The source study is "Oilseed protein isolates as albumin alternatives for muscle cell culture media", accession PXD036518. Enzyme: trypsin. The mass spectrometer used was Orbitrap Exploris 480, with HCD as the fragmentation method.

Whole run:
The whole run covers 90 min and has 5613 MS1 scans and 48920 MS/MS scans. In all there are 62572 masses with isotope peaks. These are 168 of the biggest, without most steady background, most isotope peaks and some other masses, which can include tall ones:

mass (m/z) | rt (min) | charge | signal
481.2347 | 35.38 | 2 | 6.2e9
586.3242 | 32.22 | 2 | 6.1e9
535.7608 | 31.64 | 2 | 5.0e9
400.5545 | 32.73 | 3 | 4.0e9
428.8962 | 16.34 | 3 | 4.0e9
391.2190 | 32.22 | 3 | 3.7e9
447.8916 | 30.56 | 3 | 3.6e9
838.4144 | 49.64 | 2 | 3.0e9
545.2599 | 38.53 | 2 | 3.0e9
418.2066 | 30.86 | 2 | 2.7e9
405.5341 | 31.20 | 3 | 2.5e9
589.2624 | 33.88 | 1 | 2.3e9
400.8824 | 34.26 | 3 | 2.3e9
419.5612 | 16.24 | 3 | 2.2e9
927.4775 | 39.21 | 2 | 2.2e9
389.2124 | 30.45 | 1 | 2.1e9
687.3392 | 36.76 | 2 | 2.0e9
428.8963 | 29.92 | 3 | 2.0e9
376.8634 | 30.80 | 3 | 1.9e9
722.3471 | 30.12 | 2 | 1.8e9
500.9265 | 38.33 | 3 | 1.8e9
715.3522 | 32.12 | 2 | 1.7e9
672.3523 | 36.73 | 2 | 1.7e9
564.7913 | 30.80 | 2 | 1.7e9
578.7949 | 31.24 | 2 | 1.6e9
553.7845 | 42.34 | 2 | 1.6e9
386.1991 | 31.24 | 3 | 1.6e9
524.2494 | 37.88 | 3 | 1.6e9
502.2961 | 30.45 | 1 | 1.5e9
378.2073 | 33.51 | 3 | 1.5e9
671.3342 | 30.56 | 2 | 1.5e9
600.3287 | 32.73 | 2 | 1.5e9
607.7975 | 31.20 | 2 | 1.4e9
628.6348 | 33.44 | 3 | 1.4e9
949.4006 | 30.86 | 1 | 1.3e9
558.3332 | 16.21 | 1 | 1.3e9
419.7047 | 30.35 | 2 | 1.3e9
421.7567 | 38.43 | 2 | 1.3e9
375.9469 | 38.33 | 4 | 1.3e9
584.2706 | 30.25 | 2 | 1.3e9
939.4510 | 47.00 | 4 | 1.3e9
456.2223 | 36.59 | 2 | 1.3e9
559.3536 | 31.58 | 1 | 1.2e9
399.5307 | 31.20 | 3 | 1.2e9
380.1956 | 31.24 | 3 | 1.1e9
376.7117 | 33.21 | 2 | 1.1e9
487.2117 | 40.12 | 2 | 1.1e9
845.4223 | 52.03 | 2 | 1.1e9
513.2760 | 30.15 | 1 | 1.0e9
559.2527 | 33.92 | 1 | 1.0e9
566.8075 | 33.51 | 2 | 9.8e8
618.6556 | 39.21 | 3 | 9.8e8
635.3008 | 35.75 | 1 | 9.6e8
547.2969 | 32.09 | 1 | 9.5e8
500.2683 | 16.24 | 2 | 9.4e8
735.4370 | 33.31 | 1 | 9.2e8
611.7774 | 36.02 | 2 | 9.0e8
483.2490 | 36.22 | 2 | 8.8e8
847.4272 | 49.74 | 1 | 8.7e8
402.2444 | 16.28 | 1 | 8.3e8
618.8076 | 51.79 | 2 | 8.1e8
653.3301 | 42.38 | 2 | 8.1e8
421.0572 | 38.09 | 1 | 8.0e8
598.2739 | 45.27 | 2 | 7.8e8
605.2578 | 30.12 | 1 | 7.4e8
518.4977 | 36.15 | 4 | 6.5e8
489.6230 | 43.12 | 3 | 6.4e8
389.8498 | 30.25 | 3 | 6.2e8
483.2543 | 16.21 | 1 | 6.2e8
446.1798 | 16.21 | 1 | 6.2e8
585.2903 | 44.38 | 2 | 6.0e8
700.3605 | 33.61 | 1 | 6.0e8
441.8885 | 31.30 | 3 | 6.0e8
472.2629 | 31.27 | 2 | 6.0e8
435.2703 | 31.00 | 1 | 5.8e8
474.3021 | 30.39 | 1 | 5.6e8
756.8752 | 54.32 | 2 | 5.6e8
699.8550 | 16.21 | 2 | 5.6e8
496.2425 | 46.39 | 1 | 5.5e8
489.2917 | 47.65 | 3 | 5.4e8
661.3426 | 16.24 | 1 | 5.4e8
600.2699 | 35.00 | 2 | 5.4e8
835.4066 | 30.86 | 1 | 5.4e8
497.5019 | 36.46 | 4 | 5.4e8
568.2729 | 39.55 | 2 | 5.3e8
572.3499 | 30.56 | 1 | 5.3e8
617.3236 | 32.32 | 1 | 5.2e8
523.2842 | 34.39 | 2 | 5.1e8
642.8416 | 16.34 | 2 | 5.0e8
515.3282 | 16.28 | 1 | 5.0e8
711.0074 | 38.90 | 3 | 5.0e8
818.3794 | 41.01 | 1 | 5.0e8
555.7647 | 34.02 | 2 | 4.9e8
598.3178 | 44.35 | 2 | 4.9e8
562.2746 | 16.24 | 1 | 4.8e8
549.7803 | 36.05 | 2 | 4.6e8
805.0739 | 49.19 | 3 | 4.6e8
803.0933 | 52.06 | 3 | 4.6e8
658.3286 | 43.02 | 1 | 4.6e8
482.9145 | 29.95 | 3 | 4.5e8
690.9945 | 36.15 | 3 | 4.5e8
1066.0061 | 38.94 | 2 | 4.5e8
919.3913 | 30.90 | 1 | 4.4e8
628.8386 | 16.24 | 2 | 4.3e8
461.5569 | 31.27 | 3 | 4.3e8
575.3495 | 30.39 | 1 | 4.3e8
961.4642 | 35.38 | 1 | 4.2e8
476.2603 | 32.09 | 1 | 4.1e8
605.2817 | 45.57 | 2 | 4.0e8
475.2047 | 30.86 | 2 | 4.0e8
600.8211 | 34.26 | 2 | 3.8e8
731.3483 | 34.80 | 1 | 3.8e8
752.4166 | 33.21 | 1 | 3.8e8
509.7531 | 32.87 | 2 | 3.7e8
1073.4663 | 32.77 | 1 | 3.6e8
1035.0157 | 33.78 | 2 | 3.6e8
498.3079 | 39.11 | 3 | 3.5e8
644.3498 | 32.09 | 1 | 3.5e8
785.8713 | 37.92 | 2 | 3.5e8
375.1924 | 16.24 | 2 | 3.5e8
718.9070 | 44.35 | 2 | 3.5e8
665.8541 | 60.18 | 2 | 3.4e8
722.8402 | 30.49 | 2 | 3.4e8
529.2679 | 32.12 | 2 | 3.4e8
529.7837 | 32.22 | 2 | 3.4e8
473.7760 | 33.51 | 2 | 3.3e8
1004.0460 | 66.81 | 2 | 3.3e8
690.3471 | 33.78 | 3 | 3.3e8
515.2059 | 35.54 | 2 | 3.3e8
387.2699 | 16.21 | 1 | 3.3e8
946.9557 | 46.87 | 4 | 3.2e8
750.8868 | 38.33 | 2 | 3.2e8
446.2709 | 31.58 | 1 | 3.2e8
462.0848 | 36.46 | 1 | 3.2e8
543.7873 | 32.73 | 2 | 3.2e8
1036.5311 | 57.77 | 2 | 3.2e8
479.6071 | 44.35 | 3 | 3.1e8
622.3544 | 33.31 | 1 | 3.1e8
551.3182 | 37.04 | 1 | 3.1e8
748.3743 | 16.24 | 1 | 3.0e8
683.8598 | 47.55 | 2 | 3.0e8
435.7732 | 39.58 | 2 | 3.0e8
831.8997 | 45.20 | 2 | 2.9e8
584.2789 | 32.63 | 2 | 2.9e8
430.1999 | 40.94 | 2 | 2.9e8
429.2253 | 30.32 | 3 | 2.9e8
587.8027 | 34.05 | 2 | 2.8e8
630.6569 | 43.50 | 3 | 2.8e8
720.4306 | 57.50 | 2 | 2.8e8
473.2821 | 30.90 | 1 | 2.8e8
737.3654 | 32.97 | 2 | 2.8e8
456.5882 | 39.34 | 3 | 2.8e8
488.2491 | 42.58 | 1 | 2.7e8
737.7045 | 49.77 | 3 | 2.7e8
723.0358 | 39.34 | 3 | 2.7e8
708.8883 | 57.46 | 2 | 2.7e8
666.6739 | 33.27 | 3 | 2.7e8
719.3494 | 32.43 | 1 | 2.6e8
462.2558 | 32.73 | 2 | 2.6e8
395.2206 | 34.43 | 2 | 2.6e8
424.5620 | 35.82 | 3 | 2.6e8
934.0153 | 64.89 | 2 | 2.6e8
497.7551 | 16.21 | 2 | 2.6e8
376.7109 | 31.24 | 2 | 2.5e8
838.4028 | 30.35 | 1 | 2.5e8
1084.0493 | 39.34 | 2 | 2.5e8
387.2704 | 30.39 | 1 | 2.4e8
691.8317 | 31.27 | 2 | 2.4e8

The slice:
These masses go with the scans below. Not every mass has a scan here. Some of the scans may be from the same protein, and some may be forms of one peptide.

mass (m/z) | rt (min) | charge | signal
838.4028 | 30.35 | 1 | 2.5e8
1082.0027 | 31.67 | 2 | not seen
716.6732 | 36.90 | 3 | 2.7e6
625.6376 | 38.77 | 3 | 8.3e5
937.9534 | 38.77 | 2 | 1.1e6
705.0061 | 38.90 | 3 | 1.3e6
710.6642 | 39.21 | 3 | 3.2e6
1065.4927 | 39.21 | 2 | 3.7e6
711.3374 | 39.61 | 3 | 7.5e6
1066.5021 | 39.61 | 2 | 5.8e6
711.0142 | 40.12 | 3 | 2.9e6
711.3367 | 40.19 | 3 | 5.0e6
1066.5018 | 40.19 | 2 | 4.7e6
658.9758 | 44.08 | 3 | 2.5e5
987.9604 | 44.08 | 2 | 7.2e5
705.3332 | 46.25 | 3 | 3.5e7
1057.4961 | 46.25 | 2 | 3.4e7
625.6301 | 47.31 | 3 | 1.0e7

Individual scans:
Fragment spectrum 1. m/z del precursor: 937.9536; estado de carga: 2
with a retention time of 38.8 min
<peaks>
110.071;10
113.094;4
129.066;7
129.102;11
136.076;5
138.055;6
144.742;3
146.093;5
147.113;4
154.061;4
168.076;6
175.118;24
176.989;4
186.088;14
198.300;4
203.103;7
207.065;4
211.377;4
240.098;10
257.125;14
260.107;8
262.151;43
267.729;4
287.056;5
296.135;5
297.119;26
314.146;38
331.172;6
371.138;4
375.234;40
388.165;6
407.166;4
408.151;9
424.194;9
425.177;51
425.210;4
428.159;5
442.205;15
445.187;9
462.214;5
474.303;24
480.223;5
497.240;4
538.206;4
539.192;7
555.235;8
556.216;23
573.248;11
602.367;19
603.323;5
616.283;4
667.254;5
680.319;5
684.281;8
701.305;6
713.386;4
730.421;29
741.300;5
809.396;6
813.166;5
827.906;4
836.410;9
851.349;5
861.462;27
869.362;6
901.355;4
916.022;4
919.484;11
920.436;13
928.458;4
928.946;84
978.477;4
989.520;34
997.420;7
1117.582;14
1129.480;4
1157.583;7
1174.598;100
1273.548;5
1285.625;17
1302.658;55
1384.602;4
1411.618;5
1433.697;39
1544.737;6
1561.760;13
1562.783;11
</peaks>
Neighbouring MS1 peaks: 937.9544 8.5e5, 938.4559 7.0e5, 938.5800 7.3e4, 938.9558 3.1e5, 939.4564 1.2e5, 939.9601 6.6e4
Candidate: QGQQMQGQQMQQVISR - 99%
Peaks accounted for: 1174.598 (y(10)); 928.946 (p-H2O++); 1302.658 (y(11)); 425.177 (b(4)-NH3); 262.151 (y(2)); 375.234 (y(3)); 1433.697 (y(12)); 314.146 (b(3)); 989.520 (y(8)); 730.421 (y(6)); 861.462 (y(7)); 297.119 (b(3)-NH3); 474.303 (y(4)); 175.118 (y(1)); 556.216 (b(5)-NH3); 602.367 (y(5)); 1285.625 (y(11)-NH3); 442.205 (b(4)); 257.125 (internal-QQ); 1117.582 (y(9)); 186.088 (b(2)); 1561.760 (y(13)); 573.248 (b(5)); 424.194 (b(4)-H2O); 836.410 (y(14)-H2O++); 445.187 (internal-GQQM); 684.281 (b(6)-NH3); 555.235 (b(5)-H2O); 260.107 (internal-QM); 997.420 (b(9)-NH3); 1157.583 (y(10)-NH3); 701.305 (b(6)); 869.362 (b(8)-NH3); 388.165 (internal-QQM); 1544.737 (y(13)-NH3); 168.076 (b(2)-H2O); 741.300 (b(7)-NH3); 296.135 (b(3)-H2O); 1273.548 (b(11))

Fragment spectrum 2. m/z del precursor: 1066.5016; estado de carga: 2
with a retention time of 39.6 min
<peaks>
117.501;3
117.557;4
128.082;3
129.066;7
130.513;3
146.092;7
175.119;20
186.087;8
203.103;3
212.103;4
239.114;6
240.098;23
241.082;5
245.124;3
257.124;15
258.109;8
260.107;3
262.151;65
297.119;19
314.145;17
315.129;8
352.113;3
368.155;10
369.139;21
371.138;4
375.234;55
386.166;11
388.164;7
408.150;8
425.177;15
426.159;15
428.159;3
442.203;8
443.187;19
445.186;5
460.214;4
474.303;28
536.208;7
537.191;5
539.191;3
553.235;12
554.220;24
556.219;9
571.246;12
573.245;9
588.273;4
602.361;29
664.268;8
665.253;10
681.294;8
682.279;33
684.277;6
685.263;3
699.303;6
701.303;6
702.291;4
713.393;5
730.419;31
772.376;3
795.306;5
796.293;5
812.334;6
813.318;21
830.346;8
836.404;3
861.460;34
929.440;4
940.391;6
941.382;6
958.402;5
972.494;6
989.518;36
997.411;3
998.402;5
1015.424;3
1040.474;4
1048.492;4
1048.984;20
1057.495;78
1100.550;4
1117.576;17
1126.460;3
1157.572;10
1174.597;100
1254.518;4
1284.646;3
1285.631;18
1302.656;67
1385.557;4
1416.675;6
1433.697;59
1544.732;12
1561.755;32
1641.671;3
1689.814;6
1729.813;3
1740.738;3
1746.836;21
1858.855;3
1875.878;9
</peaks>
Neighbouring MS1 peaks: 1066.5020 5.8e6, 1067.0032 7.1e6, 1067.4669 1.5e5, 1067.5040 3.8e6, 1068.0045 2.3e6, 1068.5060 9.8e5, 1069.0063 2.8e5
Relative to scan 1, the neutral mass is about 257.10 Da heavier. Recurring here: scan 1's y(6), y(7), y(8), y(9), y(10), y(11), y(12) and y(13). Shifted by that mass: scan 1's b(2) to 443.187 (b(4) here), b(3) to 571.246 (b(5) here), b(4) to 699.303 (b(6) here), b(5) to 830.346 (b(7) here), b(6) to 958.402 (b(8) here).
Candidate: QQQ(deam)GQQMQGQQMQQVISR - 95%
Peaks accounted for: 1174.597 (y(10)); 1057.495 (p-H2O++); 1302.656 (y(11)); 262.151 (y(2)); 1433.697 (y(12)); 375.234 (y(3)); 989.518 (y(8)); 861.460 (y(7)); 682.279 (b(6)-NH3); 1561.755 (y(13)); 730.419 (y(6)); 602.361 (y(5)); 474.303 (y(4)); 554.220 (b(5)-NH3); 240.098 (b(2)-NH3); 369.139 (b(3)-NH3); 1746.836 (y(15)); 813.318 (b(7)-NH3); 175.119 (y(1)); 443.187 (b(4)); 1285.631 (y(11)-NH3); 314.145 (internal-GQQ); 1117.576 (y(9)); 425.177 (b(4)-H2O); 426.159 (b(4)-NH3); 257.124 (b(2)); 571.246 (b(5)); 553.235 (b(5)-H2O); 1544.732 (y(13)-NH3); 386.166 (b(3)); 1157.572 (y(10)-NH3); 368.155 (b(3)-H2O); 1875.878 (y(16)); 681.294 (b(6)-H2O); 315.129 (internal-QQ(deam)G); 186.087 (internal-GQ); 830.346 (b(7)); 442.203 (internal-QGQQ); 258.109 (internal-QQ(deam)); 388.164 (internal-QQM); 812.334 (b(7)-H2O); 239.114 (b(2)-H2O); 972.494 (y(8)-NH3); 941.382 (b(8)-NH3); 699.303 (b(6)); 1689.814 (y(14)); 1416.675 (y(12)-NH3); 940.391 (b(8)-H2O); 445.186 (internal-GQQM); 998.402 (b(9)-NH3); 713.393 (y(6)-NH3); 958.402 (b(8)); 1254.518 (b(11)-NH3); 1100.550 (y(9)-NH3); 1385.557 (b(12)-NH3); 929.440 (y(16)-H2O++); 1729.813 (y(15)-NH3); 245.124 (y(2)-NH3); 260.107 (internal-QM); 1126.460 (b(10)-NH3); 772.376 (y(13)-H2O++); 1015.424 (b(9)); 1740.738 (b(15)-NH3); 1858.855 (y(16)-NH3); 1641.671 (b(14)-NH3); 997.411 (b(9)-H2O); 836.404 (y(14)-H2O++); 1284.646 (y(11)-H2O)

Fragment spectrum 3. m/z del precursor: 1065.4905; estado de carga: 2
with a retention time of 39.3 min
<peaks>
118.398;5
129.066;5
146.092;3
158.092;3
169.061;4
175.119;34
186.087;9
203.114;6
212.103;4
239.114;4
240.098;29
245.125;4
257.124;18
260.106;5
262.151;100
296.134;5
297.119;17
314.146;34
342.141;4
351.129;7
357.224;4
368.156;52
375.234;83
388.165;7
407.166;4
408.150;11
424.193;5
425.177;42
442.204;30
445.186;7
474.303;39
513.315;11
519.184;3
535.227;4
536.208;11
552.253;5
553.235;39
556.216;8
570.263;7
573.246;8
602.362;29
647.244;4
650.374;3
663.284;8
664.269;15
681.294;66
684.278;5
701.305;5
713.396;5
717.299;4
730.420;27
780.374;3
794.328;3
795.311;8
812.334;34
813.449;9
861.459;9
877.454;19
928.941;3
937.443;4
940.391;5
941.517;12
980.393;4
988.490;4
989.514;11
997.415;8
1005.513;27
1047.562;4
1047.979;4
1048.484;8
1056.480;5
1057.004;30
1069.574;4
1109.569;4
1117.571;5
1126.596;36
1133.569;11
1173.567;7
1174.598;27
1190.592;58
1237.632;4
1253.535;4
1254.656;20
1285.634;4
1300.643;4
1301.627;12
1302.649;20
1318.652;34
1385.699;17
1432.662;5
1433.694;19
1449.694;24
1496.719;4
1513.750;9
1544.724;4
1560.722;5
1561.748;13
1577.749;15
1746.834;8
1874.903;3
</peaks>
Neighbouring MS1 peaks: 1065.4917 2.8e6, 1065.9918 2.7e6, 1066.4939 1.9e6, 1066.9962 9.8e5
Against scan 2, the neutral mass is about 2.02 Da lighter. The peaks in common include scan 2's y(1), y(2), y(3), y(4), y(5) and y(6).
Candidate: (pyro)-QQQGQQMQGQQM(ox)QQVISR - 99%
Peaks accounted for: 262.151 (y(2)); 375.234 (y(3)); 681.294 (b(6)); 1190.592 (y(10)); 368.156 (b(3)); 425.177 (b(4)); 553.235 (b(5)); 474.303 (y(4)); 1126.596 (y(10)-CH4SO); 1318.652 (y(11)); 314.146 (internal-QQG); 175.119 (y(1)); 812.334 (b(7)); 442.204 (internal-QQGQ); 240.098 (b(2)); 602.362 (y(5)); 730.420 (y(6)); 1005.513 (y(8)); 1449.694 (y(12)); 1254.656 (y(11)-CH4SO); 877.454 (y(7)); 257.124 (internal-QQ); 1385.699 (y(12)-CH4SO); 664.269 (b(6)-NH3); 1577.749 (y(13)); 941.517 (y(8)-CH4SO); 1301.627 (y(11)-NH3); 408.150 (b(4)-NH3); 536.208 (b(5)-NH3); 1133.569 (y(9)); 1513.750 (y(13)-CH4SO); 186.087 (internal-QG); 997.415 (b(9)); 663.284 (b(6)-H2O); 795.311 (b(7)-NH3); 351.129 (b(3)-NH3); 388.165 (internal-QQM); 1173.567 (y(10)-NH3); 445.186 (internal-GQQM); 940.391 (b(8)); 1560.722 (y(13)-NH3); 1056.480 (p-H2O++); 1432.662 (y(12)-NH3); 713.396 (y(6)-NH3); 260.106 (internal-QM); 937.443 (y(16)-NH3++); 988.490 (y(8)-NH3); 535.227 (b(5)-H2O); 1253.535 (b(11)); 212.103 (a(2)); 1069.574 (y(9)-CH4SO); 245.125 (y(2)-NH3); 1300.643 (y(11)-H2O); 407.166 (b(4)-H2O); 357.224 (y(3)-H2O); 980.393 (b(9)-NH3); 158.092 (y(1)-NH3); 780.374 (y(13)-H2O++); 794.328 (b(7)-H2O)

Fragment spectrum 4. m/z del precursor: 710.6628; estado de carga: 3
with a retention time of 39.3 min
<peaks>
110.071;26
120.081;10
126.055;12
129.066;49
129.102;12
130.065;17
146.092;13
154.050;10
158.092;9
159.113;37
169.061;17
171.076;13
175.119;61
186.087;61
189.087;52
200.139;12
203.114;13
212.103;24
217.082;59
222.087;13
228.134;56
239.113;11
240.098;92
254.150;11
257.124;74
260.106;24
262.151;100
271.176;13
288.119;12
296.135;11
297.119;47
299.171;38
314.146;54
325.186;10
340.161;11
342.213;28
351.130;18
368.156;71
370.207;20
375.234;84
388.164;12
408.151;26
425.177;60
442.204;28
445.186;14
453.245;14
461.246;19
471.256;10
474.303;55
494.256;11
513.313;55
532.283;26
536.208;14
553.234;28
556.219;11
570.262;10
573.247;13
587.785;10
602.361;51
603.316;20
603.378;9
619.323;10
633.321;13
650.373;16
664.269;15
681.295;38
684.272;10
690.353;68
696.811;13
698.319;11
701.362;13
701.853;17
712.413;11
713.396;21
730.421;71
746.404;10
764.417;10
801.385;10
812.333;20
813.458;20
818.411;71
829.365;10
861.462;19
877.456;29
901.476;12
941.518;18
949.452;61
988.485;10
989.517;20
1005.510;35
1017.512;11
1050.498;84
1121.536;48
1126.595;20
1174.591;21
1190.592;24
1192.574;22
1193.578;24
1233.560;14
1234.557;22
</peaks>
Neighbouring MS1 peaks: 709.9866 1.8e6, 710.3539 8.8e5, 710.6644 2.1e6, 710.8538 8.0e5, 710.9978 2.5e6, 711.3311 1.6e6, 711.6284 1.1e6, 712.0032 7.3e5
The same neutral mass as scan 3, at another charge and at about the same time. The peaks in common include that scan's y(2), y(3), y(4), y(5), y(6), y(7), y(8) and y(10).
Candidate: (pyro)-QQQGQQMQGQQM(ox)QQVISR - 98%
Peaks accounted for: 262.151 (y(2)); 240.098 (b(2)); 375.234 (y(3)); 368.156 (b(3)); 730.421 (y(6)); 175.119 (y(1)); 425.177 (b(4)); 474.303 (y(4)); 314.146 (internal-QQG); 602.361 (y(5)); 681.295 (b(6)); 1005.510 (y(8)); 877.456 (y(7)); 553.234 (b(5)); 442.204 (internal-QQGQ); 408.151 (b(4)-NH3); 1190.592 (y(10)); 212.103 (a(2)); 713.396 (y(6)-NH3); 1126.595 (y(10)-CH4SO); 812.333 (b(7)); 813.458 (y(7)-CH4SO); 941.518 (y(8)-CH4SO); 351.130 (b(3)-NH3); 664.269 (b(6)-NH3); 445.186 (internal-GQQM); 536.208 (b(5)-NH3); 222.087 (b(2)-H2O); 388.164 (internal-QQM); 712.413 (y(6)-H2O); 494.256 (y(8)-H2O++); 340.161 (a(3)); 988.485 (y(8)-NH3); 158.092 (y(1)-NH3)

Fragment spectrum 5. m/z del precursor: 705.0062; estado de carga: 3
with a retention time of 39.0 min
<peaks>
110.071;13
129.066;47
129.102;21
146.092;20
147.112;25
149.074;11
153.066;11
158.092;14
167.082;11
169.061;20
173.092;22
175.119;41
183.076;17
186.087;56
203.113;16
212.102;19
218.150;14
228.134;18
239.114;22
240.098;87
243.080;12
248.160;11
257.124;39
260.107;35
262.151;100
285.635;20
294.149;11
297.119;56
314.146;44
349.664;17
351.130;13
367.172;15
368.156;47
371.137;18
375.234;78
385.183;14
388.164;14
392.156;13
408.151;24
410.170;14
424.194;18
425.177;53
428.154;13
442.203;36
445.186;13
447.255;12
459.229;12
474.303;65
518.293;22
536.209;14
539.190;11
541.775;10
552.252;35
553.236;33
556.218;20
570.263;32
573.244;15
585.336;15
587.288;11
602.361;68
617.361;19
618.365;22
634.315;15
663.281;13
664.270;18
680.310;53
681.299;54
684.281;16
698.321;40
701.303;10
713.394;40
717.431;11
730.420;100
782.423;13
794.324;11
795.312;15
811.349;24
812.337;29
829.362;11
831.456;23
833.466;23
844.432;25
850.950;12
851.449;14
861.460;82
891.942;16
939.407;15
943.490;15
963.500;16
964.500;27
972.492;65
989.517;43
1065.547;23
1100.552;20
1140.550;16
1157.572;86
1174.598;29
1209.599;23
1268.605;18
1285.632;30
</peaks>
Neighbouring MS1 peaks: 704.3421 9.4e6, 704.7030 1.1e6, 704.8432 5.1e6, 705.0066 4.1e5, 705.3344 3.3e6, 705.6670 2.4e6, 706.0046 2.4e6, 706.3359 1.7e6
Candidate: unknown

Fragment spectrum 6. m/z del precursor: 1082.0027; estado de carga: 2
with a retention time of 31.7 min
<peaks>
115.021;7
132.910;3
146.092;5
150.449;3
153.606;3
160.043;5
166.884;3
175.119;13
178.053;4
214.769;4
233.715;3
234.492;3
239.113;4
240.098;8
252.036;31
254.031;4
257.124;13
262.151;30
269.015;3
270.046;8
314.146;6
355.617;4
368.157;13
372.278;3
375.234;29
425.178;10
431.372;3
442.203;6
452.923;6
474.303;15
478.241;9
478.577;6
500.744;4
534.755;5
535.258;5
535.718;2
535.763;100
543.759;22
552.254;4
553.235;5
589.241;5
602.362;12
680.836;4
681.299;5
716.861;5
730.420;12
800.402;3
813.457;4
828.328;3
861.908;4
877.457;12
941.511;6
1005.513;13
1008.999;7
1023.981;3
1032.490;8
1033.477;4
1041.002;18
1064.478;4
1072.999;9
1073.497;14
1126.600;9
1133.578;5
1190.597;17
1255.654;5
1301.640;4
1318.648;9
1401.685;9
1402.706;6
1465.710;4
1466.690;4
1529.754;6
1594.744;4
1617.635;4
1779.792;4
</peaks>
Compared with scan 4, the neutral mass is about 33.02 Da heavier. Recurring here: scan 4's y(2), y(3), y(4), y(5), y(6), y(7), y(8) and y(10).
Candidate: QQQGQQM(ox)QGQQM(ox)QQVISR - 99%
Peaks accounted for: 262.151 (y(2)); 375.234 (y(3)); 1190.597 (y(10)); 474.303 (y(4)); 1073.497 (p-NH3++); 368.157 (b(3)-NH3); 175.119 (y(1)); 257.124 (b(2)); 1005.513 (y(8)); 877.457 (y(7)); 602.362 (y(5)); 730.420 (y(6)); 425.178 (b(4)-NH3); 1401.685 (y(12)-CH4SO); 1072.999 (p-H2O++); 1126.600 (y(10)-CH4SO); 1318.648 (y(11)); 240.098 (b(2)-NH3); 941.511 (y(8)-CH4SO); 442.203 (b(4)); 314.146 (internal-QQG); 1529.754 (y(13)-CH4SO); 553.235 (b(5)-NH3); 1133.578 (y(9)); 681.299 (b(6)-NH3); 239.113 (b(2)-H2O); 813.457 (y(7)-CH4SO); 552.254 (b(5)-H2O); 828.328 (b(7)-NH3)

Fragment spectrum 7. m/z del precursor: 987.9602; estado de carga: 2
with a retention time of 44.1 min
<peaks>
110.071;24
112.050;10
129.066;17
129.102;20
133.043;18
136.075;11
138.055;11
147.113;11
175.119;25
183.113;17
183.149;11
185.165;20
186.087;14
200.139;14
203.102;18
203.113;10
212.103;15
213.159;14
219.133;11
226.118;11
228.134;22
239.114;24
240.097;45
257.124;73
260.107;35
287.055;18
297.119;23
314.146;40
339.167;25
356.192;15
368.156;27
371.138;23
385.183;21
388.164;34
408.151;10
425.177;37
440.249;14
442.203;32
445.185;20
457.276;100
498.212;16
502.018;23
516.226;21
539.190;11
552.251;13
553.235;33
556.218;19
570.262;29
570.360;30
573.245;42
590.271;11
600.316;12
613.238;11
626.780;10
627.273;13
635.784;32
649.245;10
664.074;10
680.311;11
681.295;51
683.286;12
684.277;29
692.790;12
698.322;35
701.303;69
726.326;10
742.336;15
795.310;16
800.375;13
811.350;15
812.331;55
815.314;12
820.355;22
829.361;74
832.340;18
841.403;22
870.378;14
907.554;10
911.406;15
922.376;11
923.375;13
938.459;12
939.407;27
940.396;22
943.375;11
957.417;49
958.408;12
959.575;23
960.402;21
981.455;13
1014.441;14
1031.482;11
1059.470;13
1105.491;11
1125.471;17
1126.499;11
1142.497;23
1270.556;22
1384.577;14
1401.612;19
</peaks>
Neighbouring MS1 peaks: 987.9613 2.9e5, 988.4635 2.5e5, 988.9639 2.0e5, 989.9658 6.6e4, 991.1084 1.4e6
Candidate: QQQGQQMQGQQMQQVIS - 99%
Peaks accounted for: 829.361 (b(7)); 257.124 (b(2)); 812.331 (b(7)-NH3); 681.295 (b(6)-NH3); 957.417 (b(8)); 240.097 (b(2)-NH3); 314.146 (internal-QQG); 425.177 (b(4)-NH3); 698.322 (b(6)); 388.164 (internal-QQM); 553.235 (b(5)-NH3); 442.203 (b(4)); 570.262 (b(5)); 368.156 (b(3)-NH3); 939.407 (b(8)-H2O); 239.114 (b(2)-H2O); 1142.497 (b(10)); 940.396 (b(8)-NH3); 1270.556 (b(11)); 516.226 (internal-QQMQ); 385.183 (b(3)); 445.185 (internal-GQQM); 1401.612 (b(12)); 1125.471 (b(10)-NH3); 811.350 (b(7)-H2O); 356.192 (internal-QQV); 1014.441 (b(9)); 1384.577 (b(12)-NH3); 552.251 (b(5)-H2O); 219.133 (y(2)); 680.311 (b(6)-H2O)

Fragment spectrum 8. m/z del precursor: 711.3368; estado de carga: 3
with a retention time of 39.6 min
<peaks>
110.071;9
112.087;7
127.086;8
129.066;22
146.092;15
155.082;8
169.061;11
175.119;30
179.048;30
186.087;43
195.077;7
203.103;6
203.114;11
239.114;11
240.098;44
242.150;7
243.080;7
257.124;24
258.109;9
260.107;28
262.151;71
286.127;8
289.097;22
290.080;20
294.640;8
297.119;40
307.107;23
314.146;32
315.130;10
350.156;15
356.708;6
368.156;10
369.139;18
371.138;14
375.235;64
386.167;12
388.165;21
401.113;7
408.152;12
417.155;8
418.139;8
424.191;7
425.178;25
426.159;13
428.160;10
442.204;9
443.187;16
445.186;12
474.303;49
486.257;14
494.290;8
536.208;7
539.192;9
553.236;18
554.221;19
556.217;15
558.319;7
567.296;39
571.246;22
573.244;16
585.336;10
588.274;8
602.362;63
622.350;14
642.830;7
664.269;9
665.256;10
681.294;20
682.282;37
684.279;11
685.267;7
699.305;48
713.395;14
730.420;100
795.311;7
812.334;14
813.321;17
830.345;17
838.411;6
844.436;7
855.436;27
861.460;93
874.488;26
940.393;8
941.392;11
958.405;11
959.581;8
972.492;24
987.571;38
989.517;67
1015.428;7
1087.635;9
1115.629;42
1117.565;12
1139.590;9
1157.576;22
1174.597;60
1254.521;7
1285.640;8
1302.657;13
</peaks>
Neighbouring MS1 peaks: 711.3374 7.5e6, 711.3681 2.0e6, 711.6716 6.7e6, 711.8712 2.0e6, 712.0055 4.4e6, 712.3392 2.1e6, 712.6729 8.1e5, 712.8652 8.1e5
Same neutral mass as scan 2, in a different charge state and at about the same time. The peaks in common include that scan's y(3), y(4), y(5), y(6), y(7), y(8), y(10) and y(11).
Candidate: QQQ(deam)GQQMQGQQMQQVISR - 85%; QQ(deam)QGQQMQGQQMQQVISR - 10%
The fragments leave the site open.
Peaks accounted for, assuming the first: 730.420 (y(6)); 861.460 (y(7)); 262.151 (y(2)); 989.517 (y(8)); 375.235 (y(3)); 602.362 (y(5)); 1174.597 (y(10)); 474.303 (y(4)); 699.305 (b(6)); 240.098 (b(2)-NH3); 186.087 (internal-GQ); 682.282 (b(6)-NH3); 314.146 (internal-GQQ); 175.119 (y(1)); 260.107 (internal-QM); 425.178 (b(4)-H2O); 972.492 (y(8)-NH3); 257.124 (b(2)); 1157.576 (y(10)-NH3); 571.246 (b(5)); 388.165 (internal-QQM); 681.294 (b(6)-H2O); 554.221 (b(5)-NH3); 553.236 (b(5)-H2O); 369.139 (b(3)-NH3); 813.321 (b(7)-NH3); 830.345 (b(7)); 443.187 (b(4)); 812.334 (b(7)-H2O); 486.257 (y(8)-H2O++); 713.395 (y(6)-NH3); 1302.657 (y(11)); 426.159 (b(4)-NH3); 445.186 (internal-GQQM); 386.167 (b(3)); 239.114 (b(2)-H2O); 958.405 (b(8)); 368.156 (b(3)-H2O); 585.336 (y(5)-NH3); 315.130 (internal-QQ(deam)G); 442.204 (internal-QGQQ); 258.109 (internal-QQ(deam)); 940.393 (b(8)-H2O); 1285.640 (y(11)-NH3); 844.436 (y(7)-NH3); 642.830 (y(11)-H2O++); 1015.428 (b(9)); 1254.521 (b(11)-NH3); 112.087 (R-NH3 immonium); 356.708 (y(6)-H2O++)

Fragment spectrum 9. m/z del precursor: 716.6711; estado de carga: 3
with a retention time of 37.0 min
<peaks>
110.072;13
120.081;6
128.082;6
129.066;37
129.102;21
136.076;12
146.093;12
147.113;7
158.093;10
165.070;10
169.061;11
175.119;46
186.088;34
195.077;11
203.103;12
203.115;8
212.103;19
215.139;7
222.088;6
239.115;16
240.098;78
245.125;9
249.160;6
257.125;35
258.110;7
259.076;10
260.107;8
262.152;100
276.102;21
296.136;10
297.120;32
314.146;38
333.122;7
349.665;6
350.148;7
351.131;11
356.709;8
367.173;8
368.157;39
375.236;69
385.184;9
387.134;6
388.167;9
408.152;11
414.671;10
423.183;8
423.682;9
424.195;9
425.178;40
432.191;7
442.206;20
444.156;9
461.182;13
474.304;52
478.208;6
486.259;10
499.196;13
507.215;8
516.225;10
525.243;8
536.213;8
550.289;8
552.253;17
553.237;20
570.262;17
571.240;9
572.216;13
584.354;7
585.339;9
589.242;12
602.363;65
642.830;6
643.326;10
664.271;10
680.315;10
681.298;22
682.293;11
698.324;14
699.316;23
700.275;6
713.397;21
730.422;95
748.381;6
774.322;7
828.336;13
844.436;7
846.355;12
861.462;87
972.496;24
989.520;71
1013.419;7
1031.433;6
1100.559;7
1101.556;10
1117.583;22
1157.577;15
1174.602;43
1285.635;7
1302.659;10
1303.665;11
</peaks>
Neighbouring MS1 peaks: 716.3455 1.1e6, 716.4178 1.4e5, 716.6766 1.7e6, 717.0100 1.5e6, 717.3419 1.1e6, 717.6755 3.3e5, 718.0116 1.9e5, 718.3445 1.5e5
Candidate: QQQGQQM(ox)QGQQMQQVISR isolated at M+1 - 80%; QQQGQQM(ox)Q(deam)GQQMQQVISR - 5%
The 1 Da shift has two readings: isotope or deamidation.
Peaks accounted for, assuming the first: 262.152 (y(2)); 730.422 (y(6)); 861.462 (y(7)); 240.098 (b(2)-NH3); 989.520 (y(8)); 375.236 (y(3)); 602.363 (y(5)); 474.304 (y(4)); 175.119 (y(1)); 1174.602 (y(10)); 425.178 (b(4)-NH3); 368.157 (b(3)-NH3); 314.146 (internal-QQG); 257.125 (b(2)); 186.088 (internal-QG); 972.496 (y(8)-NH3); 1117.583 (y(9)); 681.298 (b(6)-NH3); 276.102 (internal-QM(ox)); 713.397 (y(6)-NH3); 553.237 (b(5)-NH3); 442.206 (b(4)); 552.253 (b(5)-H2O); 570.262 (b(5)); 239.115 (b(2)-H2O); 1157.577 (y(10)-NH3); 698.324 (b(6)); 461.182 (internal-GQQM(ox)); 828.336 (b(7)-NH3); 1303.665 (y(11) isotope); 1302.659 (y(11)); 158.093 (y(1)-NH3); 486.259 (y(8)-H2O++); 1101.556 (y(9)-NH3 isotope); 643.326 (y(11)-NH3++); 516.225 (internal-QQMQ); 680.315 (b(6)-H2O); 388.167 (internal-QQM); 245.125 (y(2)-NH3); 585.339 (y(5)-NH3); 424.195 (b(4)-H2O); 385.184 (b(3)); 260.107 (internal-QM); 550.289 (y(9)-H2O++); 367.173 (b(3)-H2O); 356.709 (y(6)-H2O++); 1013.419 (b(9)-NH3); 584.354 (y(5)-H2O); 1285.635 (y(11)-NH3); 333.122 (internal-M(ox)QG); 844.436 (y(7)-NH3); 1100.559 (y(9)-NH3); 642.830 (y(11)-H2O++)

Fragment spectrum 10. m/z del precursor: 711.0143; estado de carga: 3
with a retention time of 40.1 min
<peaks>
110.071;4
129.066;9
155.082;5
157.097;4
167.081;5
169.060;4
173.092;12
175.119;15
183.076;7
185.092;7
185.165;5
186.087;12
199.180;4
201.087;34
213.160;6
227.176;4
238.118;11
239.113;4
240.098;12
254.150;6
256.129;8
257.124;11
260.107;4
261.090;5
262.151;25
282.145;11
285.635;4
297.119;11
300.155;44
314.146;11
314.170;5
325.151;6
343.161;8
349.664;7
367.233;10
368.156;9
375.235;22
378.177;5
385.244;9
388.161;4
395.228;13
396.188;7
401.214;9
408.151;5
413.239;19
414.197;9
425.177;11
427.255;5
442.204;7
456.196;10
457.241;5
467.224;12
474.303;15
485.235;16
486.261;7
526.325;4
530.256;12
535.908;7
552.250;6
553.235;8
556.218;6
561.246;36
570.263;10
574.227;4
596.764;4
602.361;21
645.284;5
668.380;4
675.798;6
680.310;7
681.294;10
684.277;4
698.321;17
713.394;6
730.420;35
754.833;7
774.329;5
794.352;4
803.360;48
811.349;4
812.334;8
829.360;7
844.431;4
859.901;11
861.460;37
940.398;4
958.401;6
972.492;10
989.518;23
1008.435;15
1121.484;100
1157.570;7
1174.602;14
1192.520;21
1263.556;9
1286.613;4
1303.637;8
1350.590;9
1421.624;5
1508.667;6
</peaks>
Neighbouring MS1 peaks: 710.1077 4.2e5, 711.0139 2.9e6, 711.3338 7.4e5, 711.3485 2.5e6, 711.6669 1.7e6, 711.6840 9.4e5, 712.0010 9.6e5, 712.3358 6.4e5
Relative to scan 8, the neutral mass is about 0.97 Da lighter. Recurring here: scan 8's y(2), y(3), y(4), y(5), y(6), y(7), y(8) and y(10). Moved by the same mass: that scan's b(6) to 698.321, b(7) to 829.360.
Candidate: QQQGQQMQGQQMQQVISR - 90%
Peaks accounted for: 861.460 (y(7)); 730.420 (y(6)); 262.151 (y(2)); 989.518 (y(8)); 375.235 (y(3)); 602.361 (y(5)); 698.321 (b(6)); 474.303 (y(4)); 175.119 (y(1)); 1174.602 (y(10)); 240.098 (b(2)-NH3); 314.146 (internal-QQG); 425.177 (b(4)-NH3); 257.124 (b(2)); 681.294 (b(6)-NH3); 570.263 (b(5)); 972.492 (y(8)-NH3); 368.156 (b(3)-NH3); 553.235 (b(5)-NH3); 812.334 (b(7)-NH3); 829.360 (b(7)); 442.204 (b(4)); 680.310 (b(6)-H2O); 486.261 (y(8)-H2O++); 1157.570 (y(10)-NH3); 552.250 (b(5)-H2O); 713.394 (y(6)-NH3); 940.398 (b(8)-NH3); 239.113 (b(2)-H2O); 811.349 (b(7)-H2O); 844.431 (y(7)-NH3)

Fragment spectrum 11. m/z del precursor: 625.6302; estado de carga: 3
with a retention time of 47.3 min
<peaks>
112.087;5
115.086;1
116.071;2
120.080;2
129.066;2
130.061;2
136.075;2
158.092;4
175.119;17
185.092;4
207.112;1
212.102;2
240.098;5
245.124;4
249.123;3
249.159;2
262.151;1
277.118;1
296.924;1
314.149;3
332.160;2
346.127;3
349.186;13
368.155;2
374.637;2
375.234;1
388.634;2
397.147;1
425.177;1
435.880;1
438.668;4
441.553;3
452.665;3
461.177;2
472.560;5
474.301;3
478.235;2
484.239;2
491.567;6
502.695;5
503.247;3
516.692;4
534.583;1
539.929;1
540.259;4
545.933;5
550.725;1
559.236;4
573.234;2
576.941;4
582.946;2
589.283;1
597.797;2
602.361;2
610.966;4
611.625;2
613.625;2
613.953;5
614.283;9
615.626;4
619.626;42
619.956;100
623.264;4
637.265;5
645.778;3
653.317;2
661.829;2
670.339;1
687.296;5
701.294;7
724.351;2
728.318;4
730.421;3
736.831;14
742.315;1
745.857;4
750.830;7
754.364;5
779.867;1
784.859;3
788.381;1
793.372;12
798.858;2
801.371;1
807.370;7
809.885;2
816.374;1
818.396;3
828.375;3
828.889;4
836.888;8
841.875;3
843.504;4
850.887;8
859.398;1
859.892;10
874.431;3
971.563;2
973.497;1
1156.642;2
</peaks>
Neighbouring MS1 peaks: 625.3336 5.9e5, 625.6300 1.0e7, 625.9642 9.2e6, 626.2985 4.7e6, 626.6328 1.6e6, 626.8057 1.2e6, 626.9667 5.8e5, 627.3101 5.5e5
The same neutral mass as scan 1, at another charge, but 8 min later. The peaks in common include scan 1's b(5), b(6), y(1), y(2), y(3), y(4), y(5) and y(6).
Candidate: QGQQMQGQQMQQVISR - 75%; another sequence or form - 25%
Peaks accounted for: 619.956 (p-NH3+++); 619.626 (p-H2O+++); 175.119 (y(1)); 836.888 (y(14)-NH3++); 701.294 (b(6)); 112.087 (R-NH3 immonium); 245.124 (y(2)-NH3); 158.092 (a(2)); 314.149 (b(3)); 730.421 (y(6)); 474.301 (y(4)); 602.361 (y(5)); 573.234 (b(5)); 582.946 (y(15)+++); 425.177 (b(4)-NH3); 262.151 (y(2)); 375.234 (y(3))

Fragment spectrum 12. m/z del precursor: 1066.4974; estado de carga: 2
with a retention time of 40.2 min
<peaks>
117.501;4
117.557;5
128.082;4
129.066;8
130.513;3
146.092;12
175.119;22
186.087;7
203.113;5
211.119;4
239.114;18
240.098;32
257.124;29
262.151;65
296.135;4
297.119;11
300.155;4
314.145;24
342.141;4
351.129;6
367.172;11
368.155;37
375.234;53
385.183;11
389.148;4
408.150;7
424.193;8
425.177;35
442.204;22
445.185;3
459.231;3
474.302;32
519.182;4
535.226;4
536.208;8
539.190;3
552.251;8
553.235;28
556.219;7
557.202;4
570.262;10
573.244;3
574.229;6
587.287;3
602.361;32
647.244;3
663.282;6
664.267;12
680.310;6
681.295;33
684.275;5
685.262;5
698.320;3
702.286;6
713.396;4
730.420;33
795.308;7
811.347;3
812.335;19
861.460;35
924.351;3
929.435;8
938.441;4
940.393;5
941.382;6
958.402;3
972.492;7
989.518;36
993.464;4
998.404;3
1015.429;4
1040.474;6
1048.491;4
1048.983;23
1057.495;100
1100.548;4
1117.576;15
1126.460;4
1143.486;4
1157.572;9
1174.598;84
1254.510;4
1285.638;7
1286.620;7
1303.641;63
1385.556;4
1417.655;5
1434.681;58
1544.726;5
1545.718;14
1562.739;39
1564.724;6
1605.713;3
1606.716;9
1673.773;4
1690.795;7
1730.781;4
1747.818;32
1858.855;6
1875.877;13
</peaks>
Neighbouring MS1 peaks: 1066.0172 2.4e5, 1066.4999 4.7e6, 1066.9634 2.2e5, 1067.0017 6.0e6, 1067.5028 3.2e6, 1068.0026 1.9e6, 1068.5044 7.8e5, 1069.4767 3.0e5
Same neutral mass as scan 8, in a different charge state. A modification may sit on another residue here, which would move the fragments between the two sites. Recurring here: scan 8's y(2), y(3), y(4), y(5), y(6), y(7), y(8) and y(10).
Candidate: QQQGQQMQ(deam)GQQMQQVISR - 99%
Peaks accounted for: 1057.495 (p-H2O++); 1174.598 (y(10)); 262.151 (y(2)); 1303.641 (y(11)); 1434.681 (y(12)); 375.234 (y(3)); 1562.739 (y(13)); 368.155 (b(3)-NH3); 989.518 (y(8)); 425.177 (b(4)-NH3); 861.460 (y(7)); 730.420 (y(6)); 681.295 (b(6)-NH3); 474.302 (y(4)); 602.361 (y(5)); 240.098 (b(2)-NH3); 1747.818 (y(15)); 257.124 (b(2)); 553.235 (b(5)-NH3); 314.145 (internal-QQG); 175.119 (y(1)); 442.204 (b(4)); 812.335 (b(7)-NH3); 239.114 (b(2)-H2O); 1117.576 (y(9)); 1545.718 (y(13)-NH3); 1875.877 (y(16)); 385.183 (b(3)); 367.172 (b(3)-H2O); 570.262 (b(5)); 1157.572 (y(10)-NH3); 552.251 (b(5)-H2O); 424.193 (b(4)-H2O); 929.435 (y(16)-H2O++); 1285.638 (y(11)-H2O); 1690.795 (y(14)); 1286.620 (y(11)-NH3); 972.492 (y(8)-NH3); 186.087 (internal-QG); 680.310 (b(6)-H2O); 941.382 (b(8)-NH3); 1858.855 (y(16)-NH3); 940.393 (b(8)-H2O); 1544.726 (y(13)-H2O); 1417.655 (y(12)-NH3); 1673.773 (y(14)-NH3); 389.148 (internal-QMQ(deam)); 1100.548 (y(9)-NH3); 1254.510 (b(11)-NH3); 1015.429 (b(9)); 1730.781 (y(15)-NH3); 1126.460 (b(10)-NH3); 1143.486 (b(10)); 1385.556 (b(12)-NH3); 713.396 (y(6)-NH3); 993.464 (y(17)-H2O++); 938.441 (y(16)++); 958.402 (b(8)); 811.347 (b(7)-H2O); 698.320 (b(6)); 998.404 (b(9)-NH3); 445.185 (internal-GQQM)

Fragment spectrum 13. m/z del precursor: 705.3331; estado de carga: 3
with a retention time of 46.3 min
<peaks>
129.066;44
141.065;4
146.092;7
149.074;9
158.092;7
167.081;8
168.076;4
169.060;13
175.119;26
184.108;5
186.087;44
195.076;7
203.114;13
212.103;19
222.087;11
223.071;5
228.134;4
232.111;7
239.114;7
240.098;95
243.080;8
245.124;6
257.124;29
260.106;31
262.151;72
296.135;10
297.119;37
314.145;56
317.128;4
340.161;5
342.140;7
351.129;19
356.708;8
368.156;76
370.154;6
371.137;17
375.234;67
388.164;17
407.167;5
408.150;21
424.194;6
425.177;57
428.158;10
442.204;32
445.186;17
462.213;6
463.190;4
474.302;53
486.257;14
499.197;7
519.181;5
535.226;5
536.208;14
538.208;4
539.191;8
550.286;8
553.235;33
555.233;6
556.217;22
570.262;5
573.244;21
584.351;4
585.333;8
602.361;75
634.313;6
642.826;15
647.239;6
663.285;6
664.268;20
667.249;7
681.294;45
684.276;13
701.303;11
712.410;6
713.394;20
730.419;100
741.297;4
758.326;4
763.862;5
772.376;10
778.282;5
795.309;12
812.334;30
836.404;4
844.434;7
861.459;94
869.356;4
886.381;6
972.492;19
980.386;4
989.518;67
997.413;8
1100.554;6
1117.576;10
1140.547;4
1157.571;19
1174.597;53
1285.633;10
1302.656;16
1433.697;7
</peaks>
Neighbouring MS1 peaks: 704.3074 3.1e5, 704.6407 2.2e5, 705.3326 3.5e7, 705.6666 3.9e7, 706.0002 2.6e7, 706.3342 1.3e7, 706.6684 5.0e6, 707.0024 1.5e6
Against scan 3, this peptide measures about 15.99 Da lighter. The peaks in common include scan 3's b(7), b(9), y(1), y(2), y(3), y(4), y(5) and y(6). Moved by the same mass: scan 3's y(7) to 861.459, y(8) to 989.518, y(9) to 1117.576, y(10) to 1174.597, y(11) to 1302.656.
Candidate: (pyro)-QQQGQQMQGQQMQQVISR - 99%
Peaks accounted for: 730.419 (y(6)); 240.098 (b(2)); 861.459 (y(7)); 368.156 (b(3)); 602.361 (y(5)); 262.151 (y(2)); 375.234 (y(3)); 989.518 (y(8)); 425.177 (b(4)); 314.145 (internal-QQG); 474.302 (y(4)); 1174.597 (y(10)); 681.294 (b(6)); 186.087 (internal-QG); 553.235 (b(5)); 442.204 (internal-QQGQ); 260.106 (internal-QM); 812.334 (b(7)); 257.124 (internal-QQ); 175.119 (y(1)); 408.150 (b(4)-NH3); 664.268 (b(6)-NH3); 713.394 (y(6)-NH3); 1157.571 (y(10)-NH3); 351.129 (b(3)-NH3); 212.103 (a(2)); 972.492 (y(8)-NH3); 445.186 (internal-GQQM); 388.164 (internal-QQM); 1302.656 (y(11)); 642.826 (y(11)-H2O++); 536.208 (b(5)-NH3); 486.257 (y(8)-H2O++); 795.309 (b(7)-NH3); 222.087 (b(2)-H2O); 1285.633 (y(11)-NH3); 1117.576 (y(9)); 772.376 (y(13)-H2O++); 997.413 (b(9)); 550.286 (y(9)-H2O++); 356.708 (y(6)-H2O++); 585.333 (y(5)-NH3); 844.434 (y(7)-NH3); 1433.697 (y(12)); 158.092 (y(1)-NH3); 232.111 (internal-QM-CO); 245.124 (y(2)-NH3); 663.285 (b(6)-H2O); 712.410 (y(6)-H2O); 1100.554 (y(9)-NH3); 223.071 (b(2)-NH3); 340.161 (a(3)); 535.226 (b(5)-H2O); 407.167 (b(4)-H2O); 317.128 (internal-MQG); 980.386 (b(9)-NH3); 584.351 (y(5)-H2O); 836.404 (y(14)-H2O++); 228.134 (internal-QV)

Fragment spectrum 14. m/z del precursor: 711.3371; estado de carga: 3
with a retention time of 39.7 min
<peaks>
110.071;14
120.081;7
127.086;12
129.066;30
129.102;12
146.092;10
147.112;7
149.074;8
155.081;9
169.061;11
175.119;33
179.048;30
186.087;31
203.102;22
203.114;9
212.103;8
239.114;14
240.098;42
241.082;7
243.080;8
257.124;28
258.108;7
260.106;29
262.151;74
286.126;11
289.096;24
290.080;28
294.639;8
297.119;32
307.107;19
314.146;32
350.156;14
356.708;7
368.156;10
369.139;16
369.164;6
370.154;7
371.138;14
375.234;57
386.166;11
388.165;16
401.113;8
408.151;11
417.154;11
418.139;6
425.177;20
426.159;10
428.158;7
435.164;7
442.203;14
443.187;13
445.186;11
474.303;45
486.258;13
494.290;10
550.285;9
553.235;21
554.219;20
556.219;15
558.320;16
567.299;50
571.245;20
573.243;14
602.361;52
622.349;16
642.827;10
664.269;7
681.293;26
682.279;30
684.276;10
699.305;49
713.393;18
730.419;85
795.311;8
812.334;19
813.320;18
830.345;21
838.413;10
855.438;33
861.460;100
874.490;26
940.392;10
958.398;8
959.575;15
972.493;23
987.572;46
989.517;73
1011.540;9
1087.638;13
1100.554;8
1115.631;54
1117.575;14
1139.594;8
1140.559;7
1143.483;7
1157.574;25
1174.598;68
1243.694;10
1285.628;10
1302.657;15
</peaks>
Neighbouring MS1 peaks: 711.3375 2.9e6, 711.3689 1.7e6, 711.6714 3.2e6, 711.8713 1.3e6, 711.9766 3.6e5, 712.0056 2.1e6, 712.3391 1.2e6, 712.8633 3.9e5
The same neutral mass as scan 2, at another charge and at about the same time. Recurring here: scan 2's y(4), y(5), y(6), y(7), y(8), y(9), y(10) and y(11).
Candidate: QQQ(deam)GQQMQGQQMQQVISR - 60%; QQ(deam)QGQQMQGQQMQQVISR - 40%
The fragments leave the site open.
Peaks accounted for, assuming the first: 861.460 (y(7)); 730.419 (y(6)); 262.151 (y(2)); 989.517 (y(8)); 1174.598 (y(10)); 375.234 (y(3)); 602.361 (y(5)); 699.305 (b(6)); 474.303 (y(4)); 240.098 (b(2)-NH3); 175.119 (y(1)); 314.146 (internal-GQQ); 186.087 (internal-GQ); 682.279 (b(6)-NH3); 260.106 (internal-QM); 257.124 (b(2)); 681.293 (b(6)-H2O); 1157.574 (y(10)-NH3); 972.493 (y(8)-NH3); 830.345 (b(7)); 553.235 (b(5)-H2O); 571.245 (b(5)); 425.177 (b(4)-H2O); 554.219 (b(5)-NH3); 812.334 (b(7)-H2O); 713.393 (y(6)-NH3); 813.320 (b(7)-NH3); 369.139 (b(3)-NH3); 388.165 (internal-QQM); 1302.657 (y(11)); 239.114 (b(2)-H2O); 1117.575 (y(9)); 442.203 (internal-QGQQ); 486.258 (y(8)-H2O++); 443.187 (b(4)); 445.186 (internal-GQQM); 386.166 (b(3)); 642.827 (y(11)-H2O++); 368.156 (b(3)-H2O); 426.159 (b(4)-NH3); 1285.628 (y(11)-NH3); 940.392 (b(8)-H2O); 550.285 (y(9)-H2O++); 958.398 (b(8)); 1100.554 (y(9)-NH3); 1143.483 (b(10)); 258.108 (internal-QQ(deam)); 356.708 (y(6)-H2O++)

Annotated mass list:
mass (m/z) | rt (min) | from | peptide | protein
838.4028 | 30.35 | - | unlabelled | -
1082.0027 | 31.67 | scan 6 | QQQGQQM(ox)QGQQM(ox)QQVISR | Napin embryo-specific (P09893)
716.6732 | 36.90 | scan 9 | QQQGQQM(ox)QGQQMQQVISR isolated at M+1 (uncertain) | Napin embryo-specific (P09893)
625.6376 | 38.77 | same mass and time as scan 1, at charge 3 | QGQQMQGQQMQQVISR | Napin embryo-specific (P09893)
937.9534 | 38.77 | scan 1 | QGQQMQGQQMQQVISR | Napin embryo-specific (P09893)
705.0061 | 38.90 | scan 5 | unlabelled | -
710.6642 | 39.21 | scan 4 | (pyro)-QQQGQQMQGQQM(ox)QQVISR | Napin embryo-specific (P09893)
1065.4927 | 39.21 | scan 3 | (pyro)-QQQGQQMQGQQM(ox)QQVISR | Napin embryo-specific (P09893)
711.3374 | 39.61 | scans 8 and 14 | QQQ(deam)GQQMQGQQMQQVISR (site uncertain) | Napin embryo-specific (P09893)
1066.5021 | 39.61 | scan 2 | QQQ(deam)GQQMQGQQMQQVISR | Napin embryo-specific (P09893)
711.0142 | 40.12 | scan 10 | QQQGQQMQGQQMQQVISR | Napin embryo-specific (P09893)
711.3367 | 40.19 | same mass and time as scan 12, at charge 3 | QQQGQQMQ(deam)GQQMQQVISR | Napin embryo-specific (P09893)
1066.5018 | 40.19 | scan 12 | QQQGQQMQ(deam)GQQMQQVISR | Napin embryo-specific (P09893)
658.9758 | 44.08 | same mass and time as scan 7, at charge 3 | QQQGQQMQGQQMQQVIS | Napin embryo-specific (P09893)
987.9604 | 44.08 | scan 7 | QQQGQQMQGQQMQQVIS | Napin embryo-specific (P09893)
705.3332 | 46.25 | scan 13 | (pyro)-QQQGQQMQGQQMQQVISR | Napin embryo-specific (P09893)
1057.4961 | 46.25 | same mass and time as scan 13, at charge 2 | (pyro)-QQQGQQMQGQQMQQVISR | Napin embryo-specific (P09893)
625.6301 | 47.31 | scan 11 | QGQQMQGQQMQQVISR (uncertain) | Napin embryo-specific (P09893), if the peptide is right

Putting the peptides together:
- Scans 1, 2, 3, 4, 6, 7, 8, 9, 10, 12, 13 and 14: 3 peptides of Napin embryo-specific (P09893). These scans cover residues 137-154 of its 186 residues. Scan 11 may belong here too.